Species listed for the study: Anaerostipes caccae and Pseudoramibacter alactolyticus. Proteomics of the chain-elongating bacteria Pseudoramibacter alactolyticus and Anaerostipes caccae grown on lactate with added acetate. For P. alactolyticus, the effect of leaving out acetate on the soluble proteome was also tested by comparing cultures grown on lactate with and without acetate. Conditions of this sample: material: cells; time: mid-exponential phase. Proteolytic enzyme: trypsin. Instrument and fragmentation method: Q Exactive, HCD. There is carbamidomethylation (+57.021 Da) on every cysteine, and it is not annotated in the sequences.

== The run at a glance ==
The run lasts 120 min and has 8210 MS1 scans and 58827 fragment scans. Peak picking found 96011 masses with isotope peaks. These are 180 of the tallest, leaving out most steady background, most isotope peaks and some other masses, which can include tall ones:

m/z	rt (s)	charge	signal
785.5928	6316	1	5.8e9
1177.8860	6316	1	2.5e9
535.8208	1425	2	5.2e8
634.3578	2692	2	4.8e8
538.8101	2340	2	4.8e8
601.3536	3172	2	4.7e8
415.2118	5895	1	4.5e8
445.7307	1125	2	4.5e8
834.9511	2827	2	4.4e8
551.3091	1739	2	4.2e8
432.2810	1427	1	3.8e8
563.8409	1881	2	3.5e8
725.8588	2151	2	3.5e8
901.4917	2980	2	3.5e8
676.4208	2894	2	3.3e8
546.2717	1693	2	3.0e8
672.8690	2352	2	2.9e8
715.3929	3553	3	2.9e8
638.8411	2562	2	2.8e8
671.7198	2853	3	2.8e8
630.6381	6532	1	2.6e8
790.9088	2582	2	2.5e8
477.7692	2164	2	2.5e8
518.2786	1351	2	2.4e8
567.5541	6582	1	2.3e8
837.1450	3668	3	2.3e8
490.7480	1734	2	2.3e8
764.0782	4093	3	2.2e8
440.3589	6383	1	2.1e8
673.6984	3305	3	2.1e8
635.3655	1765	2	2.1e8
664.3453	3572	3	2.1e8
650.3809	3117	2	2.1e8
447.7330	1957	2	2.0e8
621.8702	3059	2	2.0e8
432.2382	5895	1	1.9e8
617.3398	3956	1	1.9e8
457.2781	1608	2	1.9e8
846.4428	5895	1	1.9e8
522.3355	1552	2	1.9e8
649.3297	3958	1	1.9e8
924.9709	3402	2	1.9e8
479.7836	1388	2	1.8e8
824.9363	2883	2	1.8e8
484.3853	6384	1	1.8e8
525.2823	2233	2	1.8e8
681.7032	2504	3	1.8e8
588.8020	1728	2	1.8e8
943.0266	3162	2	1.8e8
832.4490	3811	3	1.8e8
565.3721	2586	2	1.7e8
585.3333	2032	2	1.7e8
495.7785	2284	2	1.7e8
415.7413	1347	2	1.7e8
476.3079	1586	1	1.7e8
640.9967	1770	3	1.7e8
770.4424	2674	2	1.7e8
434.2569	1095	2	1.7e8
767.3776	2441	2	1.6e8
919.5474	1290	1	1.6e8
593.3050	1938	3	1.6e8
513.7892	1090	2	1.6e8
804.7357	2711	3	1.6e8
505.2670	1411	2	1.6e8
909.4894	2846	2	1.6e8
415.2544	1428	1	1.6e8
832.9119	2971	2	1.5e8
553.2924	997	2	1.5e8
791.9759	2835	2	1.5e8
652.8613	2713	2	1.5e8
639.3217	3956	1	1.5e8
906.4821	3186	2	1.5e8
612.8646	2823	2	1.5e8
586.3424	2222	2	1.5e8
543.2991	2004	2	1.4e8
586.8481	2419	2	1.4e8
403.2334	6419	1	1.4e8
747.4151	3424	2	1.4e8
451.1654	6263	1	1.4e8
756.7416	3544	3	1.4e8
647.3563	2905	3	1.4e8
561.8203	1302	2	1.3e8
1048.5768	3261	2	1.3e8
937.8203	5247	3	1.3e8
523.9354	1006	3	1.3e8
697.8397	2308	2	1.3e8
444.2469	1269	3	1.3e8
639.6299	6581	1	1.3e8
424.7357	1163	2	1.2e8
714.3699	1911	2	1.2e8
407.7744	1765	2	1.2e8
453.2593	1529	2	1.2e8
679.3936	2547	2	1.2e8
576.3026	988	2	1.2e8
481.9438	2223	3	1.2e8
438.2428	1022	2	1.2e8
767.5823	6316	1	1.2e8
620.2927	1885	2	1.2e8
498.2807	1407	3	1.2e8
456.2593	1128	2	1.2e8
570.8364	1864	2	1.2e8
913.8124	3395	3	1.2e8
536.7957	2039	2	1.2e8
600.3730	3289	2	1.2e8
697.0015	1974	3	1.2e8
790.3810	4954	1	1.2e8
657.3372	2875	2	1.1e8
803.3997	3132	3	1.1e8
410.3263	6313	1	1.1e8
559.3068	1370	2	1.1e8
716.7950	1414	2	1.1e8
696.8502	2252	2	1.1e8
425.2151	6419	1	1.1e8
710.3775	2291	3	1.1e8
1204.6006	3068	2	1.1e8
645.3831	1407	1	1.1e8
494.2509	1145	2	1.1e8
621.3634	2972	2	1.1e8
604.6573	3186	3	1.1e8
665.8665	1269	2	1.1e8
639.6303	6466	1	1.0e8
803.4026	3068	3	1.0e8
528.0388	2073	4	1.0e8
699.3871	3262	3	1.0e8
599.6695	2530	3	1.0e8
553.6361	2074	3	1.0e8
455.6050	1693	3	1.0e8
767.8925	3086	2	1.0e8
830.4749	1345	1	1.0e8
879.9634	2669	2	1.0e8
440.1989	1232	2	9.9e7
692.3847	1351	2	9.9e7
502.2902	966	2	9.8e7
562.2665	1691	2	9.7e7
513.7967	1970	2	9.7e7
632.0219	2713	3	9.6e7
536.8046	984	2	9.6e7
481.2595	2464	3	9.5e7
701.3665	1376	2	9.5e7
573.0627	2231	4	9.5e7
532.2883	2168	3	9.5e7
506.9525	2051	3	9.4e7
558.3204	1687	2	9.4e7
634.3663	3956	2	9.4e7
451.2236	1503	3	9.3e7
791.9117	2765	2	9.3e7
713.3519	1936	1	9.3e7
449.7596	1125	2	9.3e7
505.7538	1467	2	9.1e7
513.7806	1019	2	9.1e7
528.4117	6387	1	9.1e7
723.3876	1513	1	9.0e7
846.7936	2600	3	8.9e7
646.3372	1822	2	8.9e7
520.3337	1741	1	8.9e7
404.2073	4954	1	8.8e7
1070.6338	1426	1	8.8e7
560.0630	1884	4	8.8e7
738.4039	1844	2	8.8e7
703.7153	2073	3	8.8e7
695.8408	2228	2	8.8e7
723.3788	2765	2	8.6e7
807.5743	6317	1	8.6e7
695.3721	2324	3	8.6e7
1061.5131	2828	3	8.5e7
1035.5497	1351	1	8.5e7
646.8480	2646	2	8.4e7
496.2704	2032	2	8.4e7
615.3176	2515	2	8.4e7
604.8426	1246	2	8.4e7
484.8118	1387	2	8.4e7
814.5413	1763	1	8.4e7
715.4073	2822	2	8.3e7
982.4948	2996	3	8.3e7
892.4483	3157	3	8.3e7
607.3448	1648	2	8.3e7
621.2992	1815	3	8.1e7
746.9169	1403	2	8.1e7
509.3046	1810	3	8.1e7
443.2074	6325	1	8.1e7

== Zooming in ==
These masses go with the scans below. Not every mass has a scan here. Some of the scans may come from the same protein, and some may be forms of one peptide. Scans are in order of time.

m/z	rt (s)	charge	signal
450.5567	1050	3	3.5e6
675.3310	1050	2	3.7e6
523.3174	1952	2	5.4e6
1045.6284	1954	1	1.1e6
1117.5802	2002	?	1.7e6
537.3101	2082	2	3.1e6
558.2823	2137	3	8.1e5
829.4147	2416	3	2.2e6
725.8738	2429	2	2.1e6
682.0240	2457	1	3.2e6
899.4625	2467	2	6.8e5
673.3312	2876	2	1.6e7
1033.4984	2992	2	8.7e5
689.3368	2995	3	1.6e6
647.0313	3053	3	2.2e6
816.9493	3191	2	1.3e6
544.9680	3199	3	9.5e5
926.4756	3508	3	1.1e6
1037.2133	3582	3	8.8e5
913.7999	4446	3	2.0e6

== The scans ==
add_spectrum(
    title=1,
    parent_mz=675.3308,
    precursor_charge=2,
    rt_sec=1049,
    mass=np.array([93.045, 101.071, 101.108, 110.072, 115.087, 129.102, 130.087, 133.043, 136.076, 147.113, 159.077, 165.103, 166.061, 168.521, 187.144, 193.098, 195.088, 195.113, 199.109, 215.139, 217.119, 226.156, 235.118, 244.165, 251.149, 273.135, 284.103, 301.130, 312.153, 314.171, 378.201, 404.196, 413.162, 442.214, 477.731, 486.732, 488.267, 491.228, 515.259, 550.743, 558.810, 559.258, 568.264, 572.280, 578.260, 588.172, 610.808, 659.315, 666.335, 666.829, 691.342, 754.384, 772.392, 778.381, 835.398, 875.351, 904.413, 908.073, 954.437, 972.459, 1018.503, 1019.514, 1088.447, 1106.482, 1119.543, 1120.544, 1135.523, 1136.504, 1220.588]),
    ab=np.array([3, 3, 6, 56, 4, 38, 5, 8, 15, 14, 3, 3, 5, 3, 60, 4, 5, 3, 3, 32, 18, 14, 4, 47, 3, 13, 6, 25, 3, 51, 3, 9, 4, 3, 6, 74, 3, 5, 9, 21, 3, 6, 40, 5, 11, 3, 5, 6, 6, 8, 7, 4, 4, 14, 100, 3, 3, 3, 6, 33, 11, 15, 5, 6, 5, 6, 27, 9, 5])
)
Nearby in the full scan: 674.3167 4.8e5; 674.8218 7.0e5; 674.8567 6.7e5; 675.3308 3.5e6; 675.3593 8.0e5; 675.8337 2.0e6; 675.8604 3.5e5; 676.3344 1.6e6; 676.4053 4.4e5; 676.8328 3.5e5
Putative peptide: TIYHGSLSSCPK
P(correct): 99%
Not ruled out: none
Protein: Bacterial group 2 Ig-like protein (ANACAC_02628, B0MGB8, Anaerostipes caccae)
Peak labels: {"y1": 147.11, "y2": 244.17, "y3": 404.20, "y4": 491.23, "y5": 578.26, "y6": 691.34, "y7": 778.38, "y8": 835.40, "y9": 972.46, "y9++": 486.73, "y10": 1135.52, "y10++": 568.26, "b2": 215.14, "b3": 378.20, "b4": 515.26, "b5": 572.28, "b6": 659.32, "b7": 772.39, "b10": 1106.48, "y1-H2O": 129.10, "y1-NH3": 130.09, "y2-H2O": 226.16, "y9-H2O": 954.44, "y9-H2O++": 477.73, "y10-H2O++": 559.26, "b7-H2O": 754.38, "a2": 187.14, "precursor-H2O++": 666.34, "int. HG": 195.09, "int. YH-CO": 273.14, "int. YH": 301.13, "Imm-K": 101.11, "Imm-H": 110.07, "Imm-C(cam)": 133.04, "Imm-Y": 136.08}

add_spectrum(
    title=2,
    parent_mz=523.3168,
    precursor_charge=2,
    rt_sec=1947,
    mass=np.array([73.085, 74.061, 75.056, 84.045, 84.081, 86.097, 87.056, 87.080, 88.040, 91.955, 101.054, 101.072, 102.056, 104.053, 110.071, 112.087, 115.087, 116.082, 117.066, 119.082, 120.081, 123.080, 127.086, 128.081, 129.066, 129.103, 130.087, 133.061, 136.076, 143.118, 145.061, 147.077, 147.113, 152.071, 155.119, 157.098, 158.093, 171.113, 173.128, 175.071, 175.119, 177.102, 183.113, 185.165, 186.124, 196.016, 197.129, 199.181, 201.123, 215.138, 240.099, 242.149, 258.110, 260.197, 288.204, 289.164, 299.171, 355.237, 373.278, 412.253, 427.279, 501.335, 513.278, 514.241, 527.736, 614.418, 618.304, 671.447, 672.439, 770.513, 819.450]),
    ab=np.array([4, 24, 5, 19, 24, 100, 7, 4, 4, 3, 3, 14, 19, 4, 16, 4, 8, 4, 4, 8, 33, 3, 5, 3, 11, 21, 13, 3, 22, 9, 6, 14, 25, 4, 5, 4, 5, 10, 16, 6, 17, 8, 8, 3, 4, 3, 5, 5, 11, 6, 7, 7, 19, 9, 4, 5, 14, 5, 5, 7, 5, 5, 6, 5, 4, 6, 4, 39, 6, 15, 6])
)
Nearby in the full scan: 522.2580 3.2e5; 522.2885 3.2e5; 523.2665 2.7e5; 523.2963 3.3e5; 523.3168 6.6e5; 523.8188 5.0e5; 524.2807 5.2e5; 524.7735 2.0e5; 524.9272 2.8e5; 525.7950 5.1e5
Putative peptide: SSTVGLQILK
P(correct): 99%
Not ruled out: none
Protein: Imidazole glycerol phosphate synthase subunit HisH (hisH, B0MA10, Anaerostipes caccae)
Peak labels: {"y1": 147.11, "y2": 260.20, "y3": 373.28, "y4": 501.34, "y5": 614.42, "y6": 671.45, "y7": 770.51, "b2": 175.07, "y1-H2O": 129.10, "y1-NH3": 130.09, "y8-H2O++": 427.28, "b3-H2O": 258.11, "a2": 147.08, "int. GLQ": 299.17, "int. GLQI": 412.25, "Imm-T": 74.06, "Imm-Q-NH3": 84.05, "Imm-K-NH3": 84.08, "Imm-L/I": 86.10, "Imm-Q": 101.07}

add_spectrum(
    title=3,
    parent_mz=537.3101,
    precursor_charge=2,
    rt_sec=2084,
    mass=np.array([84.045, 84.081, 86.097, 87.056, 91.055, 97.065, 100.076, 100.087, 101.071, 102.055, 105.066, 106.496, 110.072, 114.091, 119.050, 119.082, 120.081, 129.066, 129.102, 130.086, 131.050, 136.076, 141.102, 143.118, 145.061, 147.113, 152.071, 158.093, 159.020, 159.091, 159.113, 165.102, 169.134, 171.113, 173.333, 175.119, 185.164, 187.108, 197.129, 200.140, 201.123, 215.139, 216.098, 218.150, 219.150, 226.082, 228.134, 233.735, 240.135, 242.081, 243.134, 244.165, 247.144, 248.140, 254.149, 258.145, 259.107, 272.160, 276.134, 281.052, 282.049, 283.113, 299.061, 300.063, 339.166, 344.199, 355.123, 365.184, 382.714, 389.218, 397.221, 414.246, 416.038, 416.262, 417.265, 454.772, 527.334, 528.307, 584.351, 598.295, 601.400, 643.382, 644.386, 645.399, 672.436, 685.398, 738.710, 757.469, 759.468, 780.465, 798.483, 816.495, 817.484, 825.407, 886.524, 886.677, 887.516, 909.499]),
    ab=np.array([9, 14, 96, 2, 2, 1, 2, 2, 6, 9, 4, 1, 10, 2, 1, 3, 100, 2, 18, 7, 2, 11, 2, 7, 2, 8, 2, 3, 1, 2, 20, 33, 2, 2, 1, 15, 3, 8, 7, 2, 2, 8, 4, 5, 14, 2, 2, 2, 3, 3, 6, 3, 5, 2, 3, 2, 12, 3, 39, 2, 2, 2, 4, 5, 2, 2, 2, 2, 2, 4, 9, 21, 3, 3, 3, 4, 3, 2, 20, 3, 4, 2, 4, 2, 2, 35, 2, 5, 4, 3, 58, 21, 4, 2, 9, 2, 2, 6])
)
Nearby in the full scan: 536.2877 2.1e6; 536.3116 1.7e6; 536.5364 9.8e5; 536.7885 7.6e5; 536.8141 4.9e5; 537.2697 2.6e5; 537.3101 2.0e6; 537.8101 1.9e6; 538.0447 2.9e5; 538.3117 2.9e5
Putative peptide: FQLTGIPAAR
P(correct): 99%
Not ruled out: none
Protein: Chaperone protein DnaK (dnaK, E6MK02, Pseudoramibacter alactolyticus)
Peak labels: {"y1": 175.12, "y4": 414.25, "y5": 527.33, "y6": 584.35, "y7": 685.40, "y8": 798.48, "b2": 276.13, "b3": 389.22, "y1-NH3": 158.09, "y4-NH3": 397.22, "y8-H2O": 780.47, "y9-H2O++": 454.77, "b2-NH3": 259.11, "a2": 248.14, "precursor-H2O++": 528.31, "int. GI-CO": 143.12, "int. GI": 171.11, "int. LT-H2O": 197.13, "int. LT": 215.14, "int. PAA": 240.14, "int. LTG-H2O": 254.15, "int. LTG": 272.16, "Imm-Q-NH3": 84.05, "Imm-L/I": 86.10, "Imm-Q": 101.07, "Imm-F": 120.08}

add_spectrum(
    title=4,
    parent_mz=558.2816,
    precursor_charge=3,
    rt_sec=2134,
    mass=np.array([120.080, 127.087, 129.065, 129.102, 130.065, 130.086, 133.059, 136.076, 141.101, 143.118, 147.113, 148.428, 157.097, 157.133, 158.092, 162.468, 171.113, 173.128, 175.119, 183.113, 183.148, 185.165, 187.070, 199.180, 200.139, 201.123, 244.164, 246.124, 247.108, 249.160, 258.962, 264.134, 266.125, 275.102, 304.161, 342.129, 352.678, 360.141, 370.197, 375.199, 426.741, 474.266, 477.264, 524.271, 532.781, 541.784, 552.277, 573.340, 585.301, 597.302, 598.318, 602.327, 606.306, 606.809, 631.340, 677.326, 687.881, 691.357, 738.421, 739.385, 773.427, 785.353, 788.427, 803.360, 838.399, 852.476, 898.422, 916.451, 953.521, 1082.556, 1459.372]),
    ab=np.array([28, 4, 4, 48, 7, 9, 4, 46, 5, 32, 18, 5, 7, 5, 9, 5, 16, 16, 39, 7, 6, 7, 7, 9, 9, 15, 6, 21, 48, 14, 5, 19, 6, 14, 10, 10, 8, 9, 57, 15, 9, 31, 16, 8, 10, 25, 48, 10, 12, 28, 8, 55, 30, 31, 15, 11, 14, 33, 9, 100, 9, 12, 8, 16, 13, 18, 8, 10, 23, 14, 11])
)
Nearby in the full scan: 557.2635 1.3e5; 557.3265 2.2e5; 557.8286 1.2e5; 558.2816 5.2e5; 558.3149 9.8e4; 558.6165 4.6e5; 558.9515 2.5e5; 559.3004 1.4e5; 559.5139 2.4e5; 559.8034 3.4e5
Putative peptide: QYGLEETIHQVAER
P(correct): 99%
Not ruled out: none
Protein: Imidazole glycerol phosphate synthase subunit HisH (hisH, B0MA10, Anaerostipes caccae)
Peak labels: {"y1": 175.12, "y2": 304.16, "y3": 375.20, "y4": 474.27, "y5": 602.33, "y6": 739.39, "y6++": 370.20, "y7": 852.48, "y7++": 426.74, "y8": 953.52, "y8++": 477.26, "y9": 1082.56, "y9++": 541.78, "y10++": 606.31, "y12++": 691.36, "y1-NH3": 158.09, "y5-NH3": 585.30, "y9-H2O++": 532.78, "y10-H2O++": 597.30, "b2-NH3": 275.10, "b7-H2O": 803.36, "b8-H2O": 916.45, "a2": 264.13, "precursor-H2O+++": 552.28, "int. GL-CO": 143.12, "int. GL": 171.11, "int. HQ": 266.13, "int. EET-H2O": 342.13, "int. EET": 360.14, "Imm-Y": 136.08, "y10++ isotope": 606.81}

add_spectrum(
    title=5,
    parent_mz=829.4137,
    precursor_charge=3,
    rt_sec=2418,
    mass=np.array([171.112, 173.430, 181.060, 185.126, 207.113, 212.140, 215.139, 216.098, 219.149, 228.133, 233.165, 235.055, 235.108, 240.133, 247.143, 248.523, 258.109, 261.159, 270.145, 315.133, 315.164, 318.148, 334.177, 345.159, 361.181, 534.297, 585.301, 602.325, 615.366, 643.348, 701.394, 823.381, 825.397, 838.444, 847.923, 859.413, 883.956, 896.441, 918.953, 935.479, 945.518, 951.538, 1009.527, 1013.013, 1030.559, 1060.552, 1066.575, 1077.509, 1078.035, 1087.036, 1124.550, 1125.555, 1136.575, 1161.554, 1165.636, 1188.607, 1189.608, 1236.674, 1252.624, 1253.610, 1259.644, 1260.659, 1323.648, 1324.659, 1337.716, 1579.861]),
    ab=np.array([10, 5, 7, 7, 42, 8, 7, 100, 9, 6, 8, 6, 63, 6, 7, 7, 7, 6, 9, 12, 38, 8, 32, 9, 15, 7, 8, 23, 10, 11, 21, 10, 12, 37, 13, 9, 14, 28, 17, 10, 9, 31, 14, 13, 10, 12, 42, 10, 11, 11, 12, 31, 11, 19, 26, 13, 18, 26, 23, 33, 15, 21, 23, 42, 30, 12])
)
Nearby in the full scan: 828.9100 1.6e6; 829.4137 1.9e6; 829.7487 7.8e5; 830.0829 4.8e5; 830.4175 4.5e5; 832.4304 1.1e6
Putative peptide: SQVFSTAADNQTAVDIHVLQGER
P(correct): 99%
Not ruled out: none
Protein: Chaperone protein DnaK (dnaK, E6MK02, Pseudoramibacter alactolyticus)
Peak labels: {"y3": 361.18, "y5": 602.33, "y6": 701.39, "y7": 838.44, "y8": 951.54, "y9": 1066.58, "y10": 1165.64, "y11": 1236.67, "y12": 1337.72, "y15++": 847.92, "y17++": 918.95, "y19++": 1013.01, "b2": 216.10, "b3": 315.16, "y5-NH3": 585.30, "y20-NH3++": 1078.04, "int. AAD": 258.11}
Further peaks fit a co-eluting peptide: SFVAGADIAEM(+15.99)STLTK [z=2] - b2 235.11, b3 334.18, y7 825.40, y8 896.44, y9 1009.53, y10 1124.55, y13 1323.65

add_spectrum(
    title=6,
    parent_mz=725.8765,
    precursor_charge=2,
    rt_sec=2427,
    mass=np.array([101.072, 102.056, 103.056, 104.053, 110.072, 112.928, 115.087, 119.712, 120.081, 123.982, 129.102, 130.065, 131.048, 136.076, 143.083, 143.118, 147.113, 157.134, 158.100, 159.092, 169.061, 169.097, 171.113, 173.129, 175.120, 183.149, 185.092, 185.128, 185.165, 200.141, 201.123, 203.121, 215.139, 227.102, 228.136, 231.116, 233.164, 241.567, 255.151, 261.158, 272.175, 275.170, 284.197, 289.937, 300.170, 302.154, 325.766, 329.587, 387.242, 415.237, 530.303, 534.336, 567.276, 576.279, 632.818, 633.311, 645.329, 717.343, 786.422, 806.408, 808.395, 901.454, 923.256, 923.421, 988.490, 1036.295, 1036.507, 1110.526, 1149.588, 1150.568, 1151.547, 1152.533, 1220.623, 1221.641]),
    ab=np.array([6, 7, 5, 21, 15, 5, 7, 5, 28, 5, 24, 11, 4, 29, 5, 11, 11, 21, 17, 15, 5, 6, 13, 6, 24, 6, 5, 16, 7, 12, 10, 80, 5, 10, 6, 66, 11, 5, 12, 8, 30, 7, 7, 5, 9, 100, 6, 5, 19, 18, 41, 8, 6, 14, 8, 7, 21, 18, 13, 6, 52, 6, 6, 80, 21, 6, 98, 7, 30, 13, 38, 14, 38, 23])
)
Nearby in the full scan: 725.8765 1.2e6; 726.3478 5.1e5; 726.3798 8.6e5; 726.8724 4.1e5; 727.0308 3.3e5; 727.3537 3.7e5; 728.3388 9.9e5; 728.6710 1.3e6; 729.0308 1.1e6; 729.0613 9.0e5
Putative peptide: MVAIIDYDAGNIR
P(correct): 99%
Not ruled out: none
Protein: Imidazole glycerol phosphate synthase subunit HisH (hisH, B0MA10, Anaerostipes caccae)
Peak labels: {"y1": 175.12, "y5": 530.30, "y6": 645.33, "y7": 808.40, "y8": 923.42, "y9": 1036.51, "y10": 1149.59, "y11": 1220.62, "b2": 231.12, "b3": 302.15, "b4": 415.24, "b7": 806.41, "a2": 203.12, "a4": 387.24, "int. VA-CO": 143.12, "int. AI-CO": 157.13, "int. VA": 171.11, "int. AI": 185.13, "int. NI": 228.14, "int. VAI": 284.20, "Imm-M": 104.05, "Imm-Y": 136.08}

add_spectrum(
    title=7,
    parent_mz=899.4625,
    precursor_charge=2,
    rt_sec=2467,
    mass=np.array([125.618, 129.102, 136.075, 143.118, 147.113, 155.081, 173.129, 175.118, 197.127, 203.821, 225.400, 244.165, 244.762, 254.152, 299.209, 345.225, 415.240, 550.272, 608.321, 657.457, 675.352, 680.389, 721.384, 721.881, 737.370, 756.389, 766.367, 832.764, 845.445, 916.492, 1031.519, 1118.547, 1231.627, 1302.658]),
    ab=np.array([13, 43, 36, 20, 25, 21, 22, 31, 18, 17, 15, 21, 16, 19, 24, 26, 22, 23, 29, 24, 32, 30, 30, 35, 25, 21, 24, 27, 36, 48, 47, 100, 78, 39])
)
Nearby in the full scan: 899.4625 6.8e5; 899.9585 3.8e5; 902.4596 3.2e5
Putative peptide: GPVNQALSDAGISGADLGR
P(correct): 99%
Not ruled out: none
Protein: Chaperone protein DnaK (dnaK, E6MK02, Pseudoramibacter alactolyticus)
Peak labels: {"y1": 175.12, "y3": 345.23, "y7": 675.35, "y9": 845.45, "y10": 916.49, "y11": 1031.52, "y12": 1118.55, "y13": 1231.63, "y14": 1302.66, "b2": 155.08, "b3": 254.15, "b6-NH3": 550.27, "int. PV": 197.13}

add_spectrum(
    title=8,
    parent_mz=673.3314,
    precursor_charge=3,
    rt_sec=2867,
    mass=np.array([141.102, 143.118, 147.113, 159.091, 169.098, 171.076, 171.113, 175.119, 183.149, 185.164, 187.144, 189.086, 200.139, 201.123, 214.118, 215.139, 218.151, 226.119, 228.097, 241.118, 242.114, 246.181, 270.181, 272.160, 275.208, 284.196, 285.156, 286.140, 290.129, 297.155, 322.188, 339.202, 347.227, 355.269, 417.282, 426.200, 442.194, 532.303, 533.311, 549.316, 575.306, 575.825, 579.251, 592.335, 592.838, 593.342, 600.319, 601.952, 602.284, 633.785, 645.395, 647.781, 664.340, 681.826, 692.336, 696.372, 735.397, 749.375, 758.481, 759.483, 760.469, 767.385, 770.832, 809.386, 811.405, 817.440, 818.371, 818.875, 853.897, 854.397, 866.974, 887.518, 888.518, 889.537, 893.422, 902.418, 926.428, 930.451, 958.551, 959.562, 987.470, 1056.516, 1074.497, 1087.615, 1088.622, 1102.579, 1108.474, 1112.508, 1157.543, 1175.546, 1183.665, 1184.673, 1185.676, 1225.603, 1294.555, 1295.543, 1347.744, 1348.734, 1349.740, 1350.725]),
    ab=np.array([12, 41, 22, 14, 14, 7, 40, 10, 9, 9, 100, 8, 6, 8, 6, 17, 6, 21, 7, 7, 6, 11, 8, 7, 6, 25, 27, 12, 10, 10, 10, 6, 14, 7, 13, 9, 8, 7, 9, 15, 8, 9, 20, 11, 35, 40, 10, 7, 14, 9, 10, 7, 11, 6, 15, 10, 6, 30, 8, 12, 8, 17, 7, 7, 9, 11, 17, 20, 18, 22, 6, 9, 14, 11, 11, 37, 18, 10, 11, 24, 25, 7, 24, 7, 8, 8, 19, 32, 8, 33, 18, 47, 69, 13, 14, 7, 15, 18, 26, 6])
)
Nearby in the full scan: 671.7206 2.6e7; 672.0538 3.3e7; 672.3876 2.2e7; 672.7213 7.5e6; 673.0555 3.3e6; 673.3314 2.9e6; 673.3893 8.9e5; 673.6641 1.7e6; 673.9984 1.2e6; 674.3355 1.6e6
Putative peptide: TIPATGDHLWDDWYTVK
P(correct): 99%
Not ruled out: none
Protein: Bacterial group 2 Ig-like protein (ANACAC_02628, B0MGB8, Anaerostipes caccae)
Peak labels: {"y1": 147.11, "y2": 246.18, "y3": 347.23, "y5": 696.37, "y6": 811.41, "y7": 926.43, "y8": 1112.51, "y9": 1225.60, "y10++": 681.83, "y13++": 818.37, "y14++": 853.90, "y15++": 902.42, "y15+++": 601.95, "b2": 215.14, "y15-H2O++": 893.42, "a2": 187.14, "a3": 284.20, "int. PATGD": 442.19, "int. PATGDH": 579.25, "Imm-W": 159.09, "y15+++ isotope": 602.28, "y13++ isotope": 818.88, "y14++ isotope": 854.40}

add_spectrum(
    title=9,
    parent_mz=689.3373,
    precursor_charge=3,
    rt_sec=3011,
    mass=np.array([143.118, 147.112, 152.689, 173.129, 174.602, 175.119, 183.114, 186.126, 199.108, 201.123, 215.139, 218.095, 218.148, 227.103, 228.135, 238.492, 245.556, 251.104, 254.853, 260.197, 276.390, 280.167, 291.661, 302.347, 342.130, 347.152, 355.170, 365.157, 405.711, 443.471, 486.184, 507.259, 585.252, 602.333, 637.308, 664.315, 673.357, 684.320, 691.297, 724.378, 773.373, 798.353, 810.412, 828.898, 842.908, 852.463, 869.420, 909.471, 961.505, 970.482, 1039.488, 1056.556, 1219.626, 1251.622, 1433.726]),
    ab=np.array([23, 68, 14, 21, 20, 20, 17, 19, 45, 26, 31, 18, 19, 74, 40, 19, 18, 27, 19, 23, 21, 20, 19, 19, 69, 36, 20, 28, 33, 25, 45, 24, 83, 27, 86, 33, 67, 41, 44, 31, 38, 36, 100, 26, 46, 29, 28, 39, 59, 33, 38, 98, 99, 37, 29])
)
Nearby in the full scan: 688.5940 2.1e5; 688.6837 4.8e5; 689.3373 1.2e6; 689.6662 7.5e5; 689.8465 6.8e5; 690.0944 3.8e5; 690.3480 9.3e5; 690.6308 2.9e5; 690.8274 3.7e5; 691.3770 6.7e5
Putative peptide: GVPEDSYVYFVHSYYLK
P(correct): 99%
Not ruled out: none
Protein: Imidazole glycerol phosphate synthase subunit HisH (hisH, B0MA10, Anaerostipes caccae)
Peak labels: {"y1": 147.11, "y2": 260.20, "y5": 673.36, "y6": 810.41, "y6++": 405.71, "y7": 909.47, "y8": 1056.56, "y9": 1219.63, "y15+++": 637.31, "b6": 585.25, "int. PED": 342.13, "int. PEDSYV": 691.30}

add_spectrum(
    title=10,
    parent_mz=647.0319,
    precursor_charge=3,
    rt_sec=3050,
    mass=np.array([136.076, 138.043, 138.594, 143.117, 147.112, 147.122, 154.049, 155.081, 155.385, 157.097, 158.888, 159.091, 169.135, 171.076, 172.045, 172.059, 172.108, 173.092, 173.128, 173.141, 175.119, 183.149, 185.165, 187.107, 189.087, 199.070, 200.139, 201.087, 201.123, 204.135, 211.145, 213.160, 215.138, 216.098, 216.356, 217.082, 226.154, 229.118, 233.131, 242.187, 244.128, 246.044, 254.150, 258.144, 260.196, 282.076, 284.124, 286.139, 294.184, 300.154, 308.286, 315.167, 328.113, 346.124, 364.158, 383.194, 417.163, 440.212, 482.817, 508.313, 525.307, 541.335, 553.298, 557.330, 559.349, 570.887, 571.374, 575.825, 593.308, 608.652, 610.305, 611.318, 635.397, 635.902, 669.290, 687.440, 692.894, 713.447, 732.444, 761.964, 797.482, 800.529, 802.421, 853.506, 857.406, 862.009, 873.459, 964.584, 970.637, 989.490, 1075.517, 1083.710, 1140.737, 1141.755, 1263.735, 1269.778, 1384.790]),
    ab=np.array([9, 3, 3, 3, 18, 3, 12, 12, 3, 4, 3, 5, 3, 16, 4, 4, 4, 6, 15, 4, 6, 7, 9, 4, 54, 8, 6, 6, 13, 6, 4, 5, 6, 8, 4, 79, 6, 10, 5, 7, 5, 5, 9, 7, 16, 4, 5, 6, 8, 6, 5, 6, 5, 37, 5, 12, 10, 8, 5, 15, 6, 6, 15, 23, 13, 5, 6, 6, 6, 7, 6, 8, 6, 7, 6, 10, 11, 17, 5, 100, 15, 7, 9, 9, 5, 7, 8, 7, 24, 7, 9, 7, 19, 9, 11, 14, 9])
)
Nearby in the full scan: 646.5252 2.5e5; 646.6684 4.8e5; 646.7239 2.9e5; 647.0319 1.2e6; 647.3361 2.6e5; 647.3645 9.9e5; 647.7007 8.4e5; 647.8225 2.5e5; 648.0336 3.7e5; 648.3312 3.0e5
Putative peptide: SEEAPGVEGLGLLKGEILK
P(correct): 99%
Not ruled out: none
Protein: Imidazole glycerol phosphate synthase subunit HisH (hisH, B0MA10, Anaerostipes caccae)
Peak labels: {"y1": 147.11, "y2": 260.20, "y5": 559.35, "y6": 687.44, "y7": 800.53, "y9": 970.64, "y10": 1083.71, "y11": 1140.74, "y12": 1269.78, "y12++": 635.40, "y14++": 713.45, "y15++": 761.96, "y16++": 797.48, "y17++": 862.01, "b2": 217.08, "b3": 346.12, "b4": 417.16, "y2-H2O": 242.19, "y5-H2O": 541.34, "y17-NH3++": 853.51, "b2-H2O": 199.07, "b3-H2O": 328.11, "a2": 189.09, "int. PG": 155.08, "int. GV": 157.10, "int. EA-CO": 173.09, "int. EA": 201.09, "int. VE-CO": 201.12, "int. VE": 229.12, "int. PGV": 254.15, "int. GVE": 286.14, "int. EGL": 300.15, "int. KGE": 315.17, "int. PGVE": 383.19, "int. PGVEG": 440.21, "int. PGVEGL": 553.30, "y12++ isotope": 635.90}

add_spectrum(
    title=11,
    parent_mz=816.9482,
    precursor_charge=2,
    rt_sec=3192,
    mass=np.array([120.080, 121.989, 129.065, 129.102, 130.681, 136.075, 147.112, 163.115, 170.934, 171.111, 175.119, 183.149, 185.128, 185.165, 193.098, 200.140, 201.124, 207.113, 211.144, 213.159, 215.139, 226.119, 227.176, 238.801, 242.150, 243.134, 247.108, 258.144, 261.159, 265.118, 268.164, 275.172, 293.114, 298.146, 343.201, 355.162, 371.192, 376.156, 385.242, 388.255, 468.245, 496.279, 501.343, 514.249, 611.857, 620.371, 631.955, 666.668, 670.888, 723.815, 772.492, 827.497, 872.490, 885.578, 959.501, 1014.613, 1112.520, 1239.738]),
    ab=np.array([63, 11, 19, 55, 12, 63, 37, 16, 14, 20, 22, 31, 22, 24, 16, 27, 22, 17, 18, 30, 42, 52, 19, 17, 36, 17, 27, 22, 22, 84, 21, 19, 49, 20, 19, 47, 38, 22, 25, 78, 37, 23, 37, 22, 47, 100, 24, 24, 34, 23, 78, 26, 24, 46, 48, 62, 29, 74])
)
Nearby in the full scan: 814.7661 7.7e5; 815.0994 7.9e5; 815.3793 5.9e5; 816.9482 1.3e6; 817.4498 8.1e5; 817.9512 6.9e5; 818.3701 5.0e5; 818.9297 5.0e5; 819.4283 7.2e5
Putative peptide: EYTPQEISAIILQK
P(correct): 99%
Not ruled out: none
Protein: Chaperone protein DnaK (dnaK, E6MK02, Pseudoramibacter alactolyticus)
Peak labels: {"y1": 147.11, "y2": 275.17, "y3": 388.26, "y4": 501.34, "y7": 772.49, "y8": 885.58, "y9": 1014.61, "y11": 1239.74, "y11++": 620.37, "y12++": 670.89, "b2": 293.11, "y1-H2O": 129.10, "y2-NH3": 258.14, "y11-NH3++": 611.86, "b3-H2O": 376.16, "a2": 265.12, "int. AI": 185.13, "int. IS": 201.12, "int. EI-CO": 215.14, "int. PQ": 226.12, "int. II": 227.18, "int. LQ": 242.15, "int. EI": 243.13, "int. PQE": 355.16, "int. QEI": 371.19, "int. ISAI": 385.24, "int. PQEI": 468.25, "Imm-Y": 136.08}

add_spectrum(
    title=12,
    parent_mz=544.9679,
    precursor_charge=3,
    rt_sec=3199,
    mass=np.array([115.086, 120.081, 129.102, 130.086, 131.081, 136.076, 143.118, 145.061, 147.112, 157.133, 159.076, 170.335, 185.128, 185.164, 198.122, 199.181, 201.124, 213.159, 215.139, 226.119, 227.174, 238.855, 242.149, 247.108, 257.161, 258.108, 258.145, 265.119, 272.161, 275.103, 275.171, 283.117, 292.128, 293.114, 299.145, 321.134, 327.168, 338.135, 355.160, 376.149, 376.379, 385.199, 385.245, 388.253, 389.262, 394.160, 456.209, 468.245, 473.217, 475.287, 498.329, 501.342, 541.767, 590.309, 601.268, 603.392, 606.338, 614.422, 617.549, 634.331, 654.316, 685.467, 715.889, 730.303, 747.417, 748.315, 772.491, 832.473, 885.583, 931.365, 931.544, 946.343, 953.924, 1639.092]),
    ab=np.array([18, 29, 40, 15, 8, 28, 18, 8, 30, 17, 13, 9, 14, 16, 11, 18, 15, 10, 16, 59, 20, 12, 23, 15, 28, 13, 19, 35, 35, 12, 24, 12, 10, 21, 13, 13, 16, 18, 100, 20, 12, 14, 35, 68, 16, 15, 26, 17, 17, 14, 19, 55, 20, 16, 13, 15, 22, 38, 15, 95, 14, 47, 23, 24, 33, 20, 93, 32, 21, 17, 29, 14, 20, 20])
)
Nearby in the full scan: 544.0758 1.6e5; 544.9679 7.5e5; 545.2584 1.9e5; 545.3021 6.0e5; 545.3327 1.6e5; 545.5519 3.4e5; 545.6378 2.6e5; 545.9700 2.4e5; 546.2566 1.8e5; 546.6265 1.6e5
The same neutral mass as scan 11, at another charge and at about the same time. Recurring here: scan 11's b2, y1, y2, y3, y4, y7 and y8.
Putative peptide: EYTPQEISAIILQK
P(correct): 99%
Not ruled out: none
Protein: Chaperone protein DnaK (dnaK, E6MK02, Pseudoramibacter alactolyticus)
Peak labels: {"y1": 147.11, "y2": 275.17, "y3": 388.25, "y4": 501.34, "y5": 614.42, "y6": 685.47, "y7": 772.49, "y8": 885.58, "b2": 293.11, "b3": 394.16, "b6": 748.32, "y1-H2O": 129.10, "y1-NH3": 130.09, "y2-H2O": 257.16, "y2-NH3": 258.15, "b2-H2O": 275.10, "b3-H2O": 376.15, "b6-H2O": 730.30, "a2": 265.12, "int. ISA": 272.16, "int. TPQ": 327.17, "int. PQE": 355.16, "int. ISAI": 385.25, "int. TPQE": 456.21, "int. PQEI": 468.25, "Imm-Y": 136.08}

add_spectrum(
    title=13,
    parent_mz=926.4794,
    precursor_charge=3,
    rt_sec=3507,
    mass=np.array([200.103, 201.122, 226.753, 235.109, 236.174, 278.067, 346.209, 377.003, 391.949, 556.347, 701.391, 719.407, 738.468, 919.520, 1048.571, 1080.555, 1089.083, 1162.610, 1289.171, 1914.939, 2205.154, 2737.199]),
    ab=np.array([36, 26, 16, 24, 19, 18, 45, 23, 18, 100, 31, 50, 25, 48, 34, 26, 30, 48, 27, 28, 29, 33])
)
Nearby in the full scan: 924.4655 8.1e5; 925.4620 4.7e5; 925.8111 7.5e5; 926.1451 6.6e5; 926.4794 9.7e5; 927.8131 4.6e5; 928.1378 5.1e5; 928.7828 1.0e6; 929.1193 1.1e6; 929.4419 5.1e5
Putative peptide: AQGDDLEAIKTATDALNESLYPIAQK at M+2
P(correct): 90%
Not ruled out: none
Protein: Chaperone protein DnaK (dnaK, E6MK02, Pseudoramibacter alactolyticus)
Peak labels: {"y3": 346.21, "y5": 556.35, "y6": 719.41, "y8": 919.52, "y9": 1048.57, "y10": 1162.61, "b2": 200.10, "int. SL": 201.12}

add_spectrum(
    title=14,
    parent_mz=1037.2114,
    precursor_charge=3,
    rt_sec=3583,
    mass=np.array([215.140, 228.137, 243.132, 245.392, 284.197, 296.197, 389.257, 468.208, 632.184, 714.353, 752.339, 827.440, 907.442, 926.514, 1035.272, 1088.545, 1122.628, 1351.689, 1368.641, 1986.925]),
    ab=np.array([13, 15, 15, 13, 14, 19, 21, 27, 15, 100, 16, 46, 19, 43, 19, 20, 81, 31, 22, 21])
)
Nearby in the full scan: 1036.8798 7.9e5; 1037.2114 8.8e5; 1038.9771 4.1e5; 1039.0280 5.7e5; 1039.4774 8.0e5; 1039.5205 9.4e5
Putative peptide: IIGIDLGTTNSCVAVLEGGDPVVIPNAEGAR at M+2
P(correct): 60%
Not ruled out: none
Protein: Chaperone protein DnaK (dnaK, E6MK02, Pseudoramibacter alactolyticus), if the peptide is right
Peak labels: {"y7": 714.35, "y8": 827.44, "y9": 926.51, "y11": 1122.63, "y14": 1351.69, "b3": 284.20, "int. LE-CO": 215.14, "int. LE": 243.13, "int. PVV": 296.20}

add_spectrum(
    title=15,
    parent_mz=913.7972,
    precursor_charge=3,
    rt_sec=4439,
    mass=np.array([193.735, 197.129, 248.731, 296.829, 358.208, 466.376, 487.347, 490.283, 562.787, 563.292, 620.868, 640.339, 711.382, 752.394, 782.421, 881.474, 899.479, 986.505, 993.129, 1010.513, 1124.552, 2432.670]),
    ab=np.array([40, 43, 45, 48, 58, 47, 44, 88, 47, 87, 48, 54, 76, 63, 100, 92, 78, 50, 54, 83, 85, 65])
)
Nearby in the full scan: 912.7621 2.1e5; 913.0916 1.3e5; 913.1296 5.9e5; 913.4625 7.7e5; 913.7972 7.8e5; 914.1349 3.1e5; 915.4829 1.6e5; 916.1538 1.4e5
Putative peptide: unidentified

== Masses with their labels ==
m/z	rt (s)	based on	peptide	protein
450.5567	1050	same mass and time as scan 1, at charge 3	TIYHGSLSSCPK	Bacterial group 2 Ig-like protein (B0MGB8)
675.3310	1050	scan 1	TIYHGSLSSCPK	Bacterial group 2 Ig-like protein (B0MGB8)
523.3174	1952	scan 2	SSTVGLQILK	hisH
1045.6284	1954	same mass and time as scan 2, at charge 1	SSTVGLQILK	hisH
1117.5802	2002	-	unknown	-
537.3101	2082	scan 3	FQLTGIPAAR	dnaK
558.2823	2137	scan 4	QYGLEETIHQVAER	hisH
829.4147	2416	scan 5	SQVFSTAADNQTAVDIHVLQGER	dnaK
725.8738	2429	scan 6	MVAIIDYDAGNIR	hisH
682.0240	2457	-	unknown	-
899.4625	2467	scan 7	GPVNQALSDAGISGADLGR	dnaK
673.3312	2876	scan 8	TIPATGDHLWDDWYTVK	Bacterial group 2 Ig-like protein (B0MGB8)
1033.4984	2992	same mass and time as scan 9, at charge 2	GVPEDSYVYFVHSYYLK	hisH
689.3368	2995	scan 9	GVPEDSYVYFVHSYYLK	hisH
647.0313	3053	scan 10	SEEAPGVEGLGLLKGEILK	hisH
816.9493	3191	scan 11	EYTPQEISAIILQK	dnaK
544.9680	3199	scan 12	EYTPQEISAIILQK	dnaK
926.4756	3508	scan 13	AQGDDLEAIKTATDALNESLYPIAQK at M+2	dnaK
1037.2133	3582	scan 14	IIGIDLGTTNSCVAVLEGGDPVVIPNAEGAR at M+2 (uncertain)	dnaK, if the peptide is right
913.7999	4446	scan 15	unknown	-

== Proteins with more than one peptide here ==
- Scans 1 and 8: 2 peptides of Bacterial group 2 Ig-like protein (ANACAC_02628, B0MGB8, Anaerostipes caccae). These scans cover residues 75-91 and 233-244 of its 252 residues.
- Scans 2, 4, 6, 9 and 10: 5 peptides of Imidazole glycerol phosphate synthase subunit HisH (hisH, B0MA10, Anaerostipes caccae). These scans cover residues 1-13, 58-71, 89-107, 135-151 and 187-196 of its 201 residues.
- Scans 3, 5, 7, 11, 12 and 13: 5 peptides of Chaperone protein DnaK (dnaK, E6MK02, Pseudoramibacter alactolyticus). These scans cover residues 86-99, 290-308, 395-417, 429-438 and 548-573 of its 615 residues. Scan 14 may belong here too.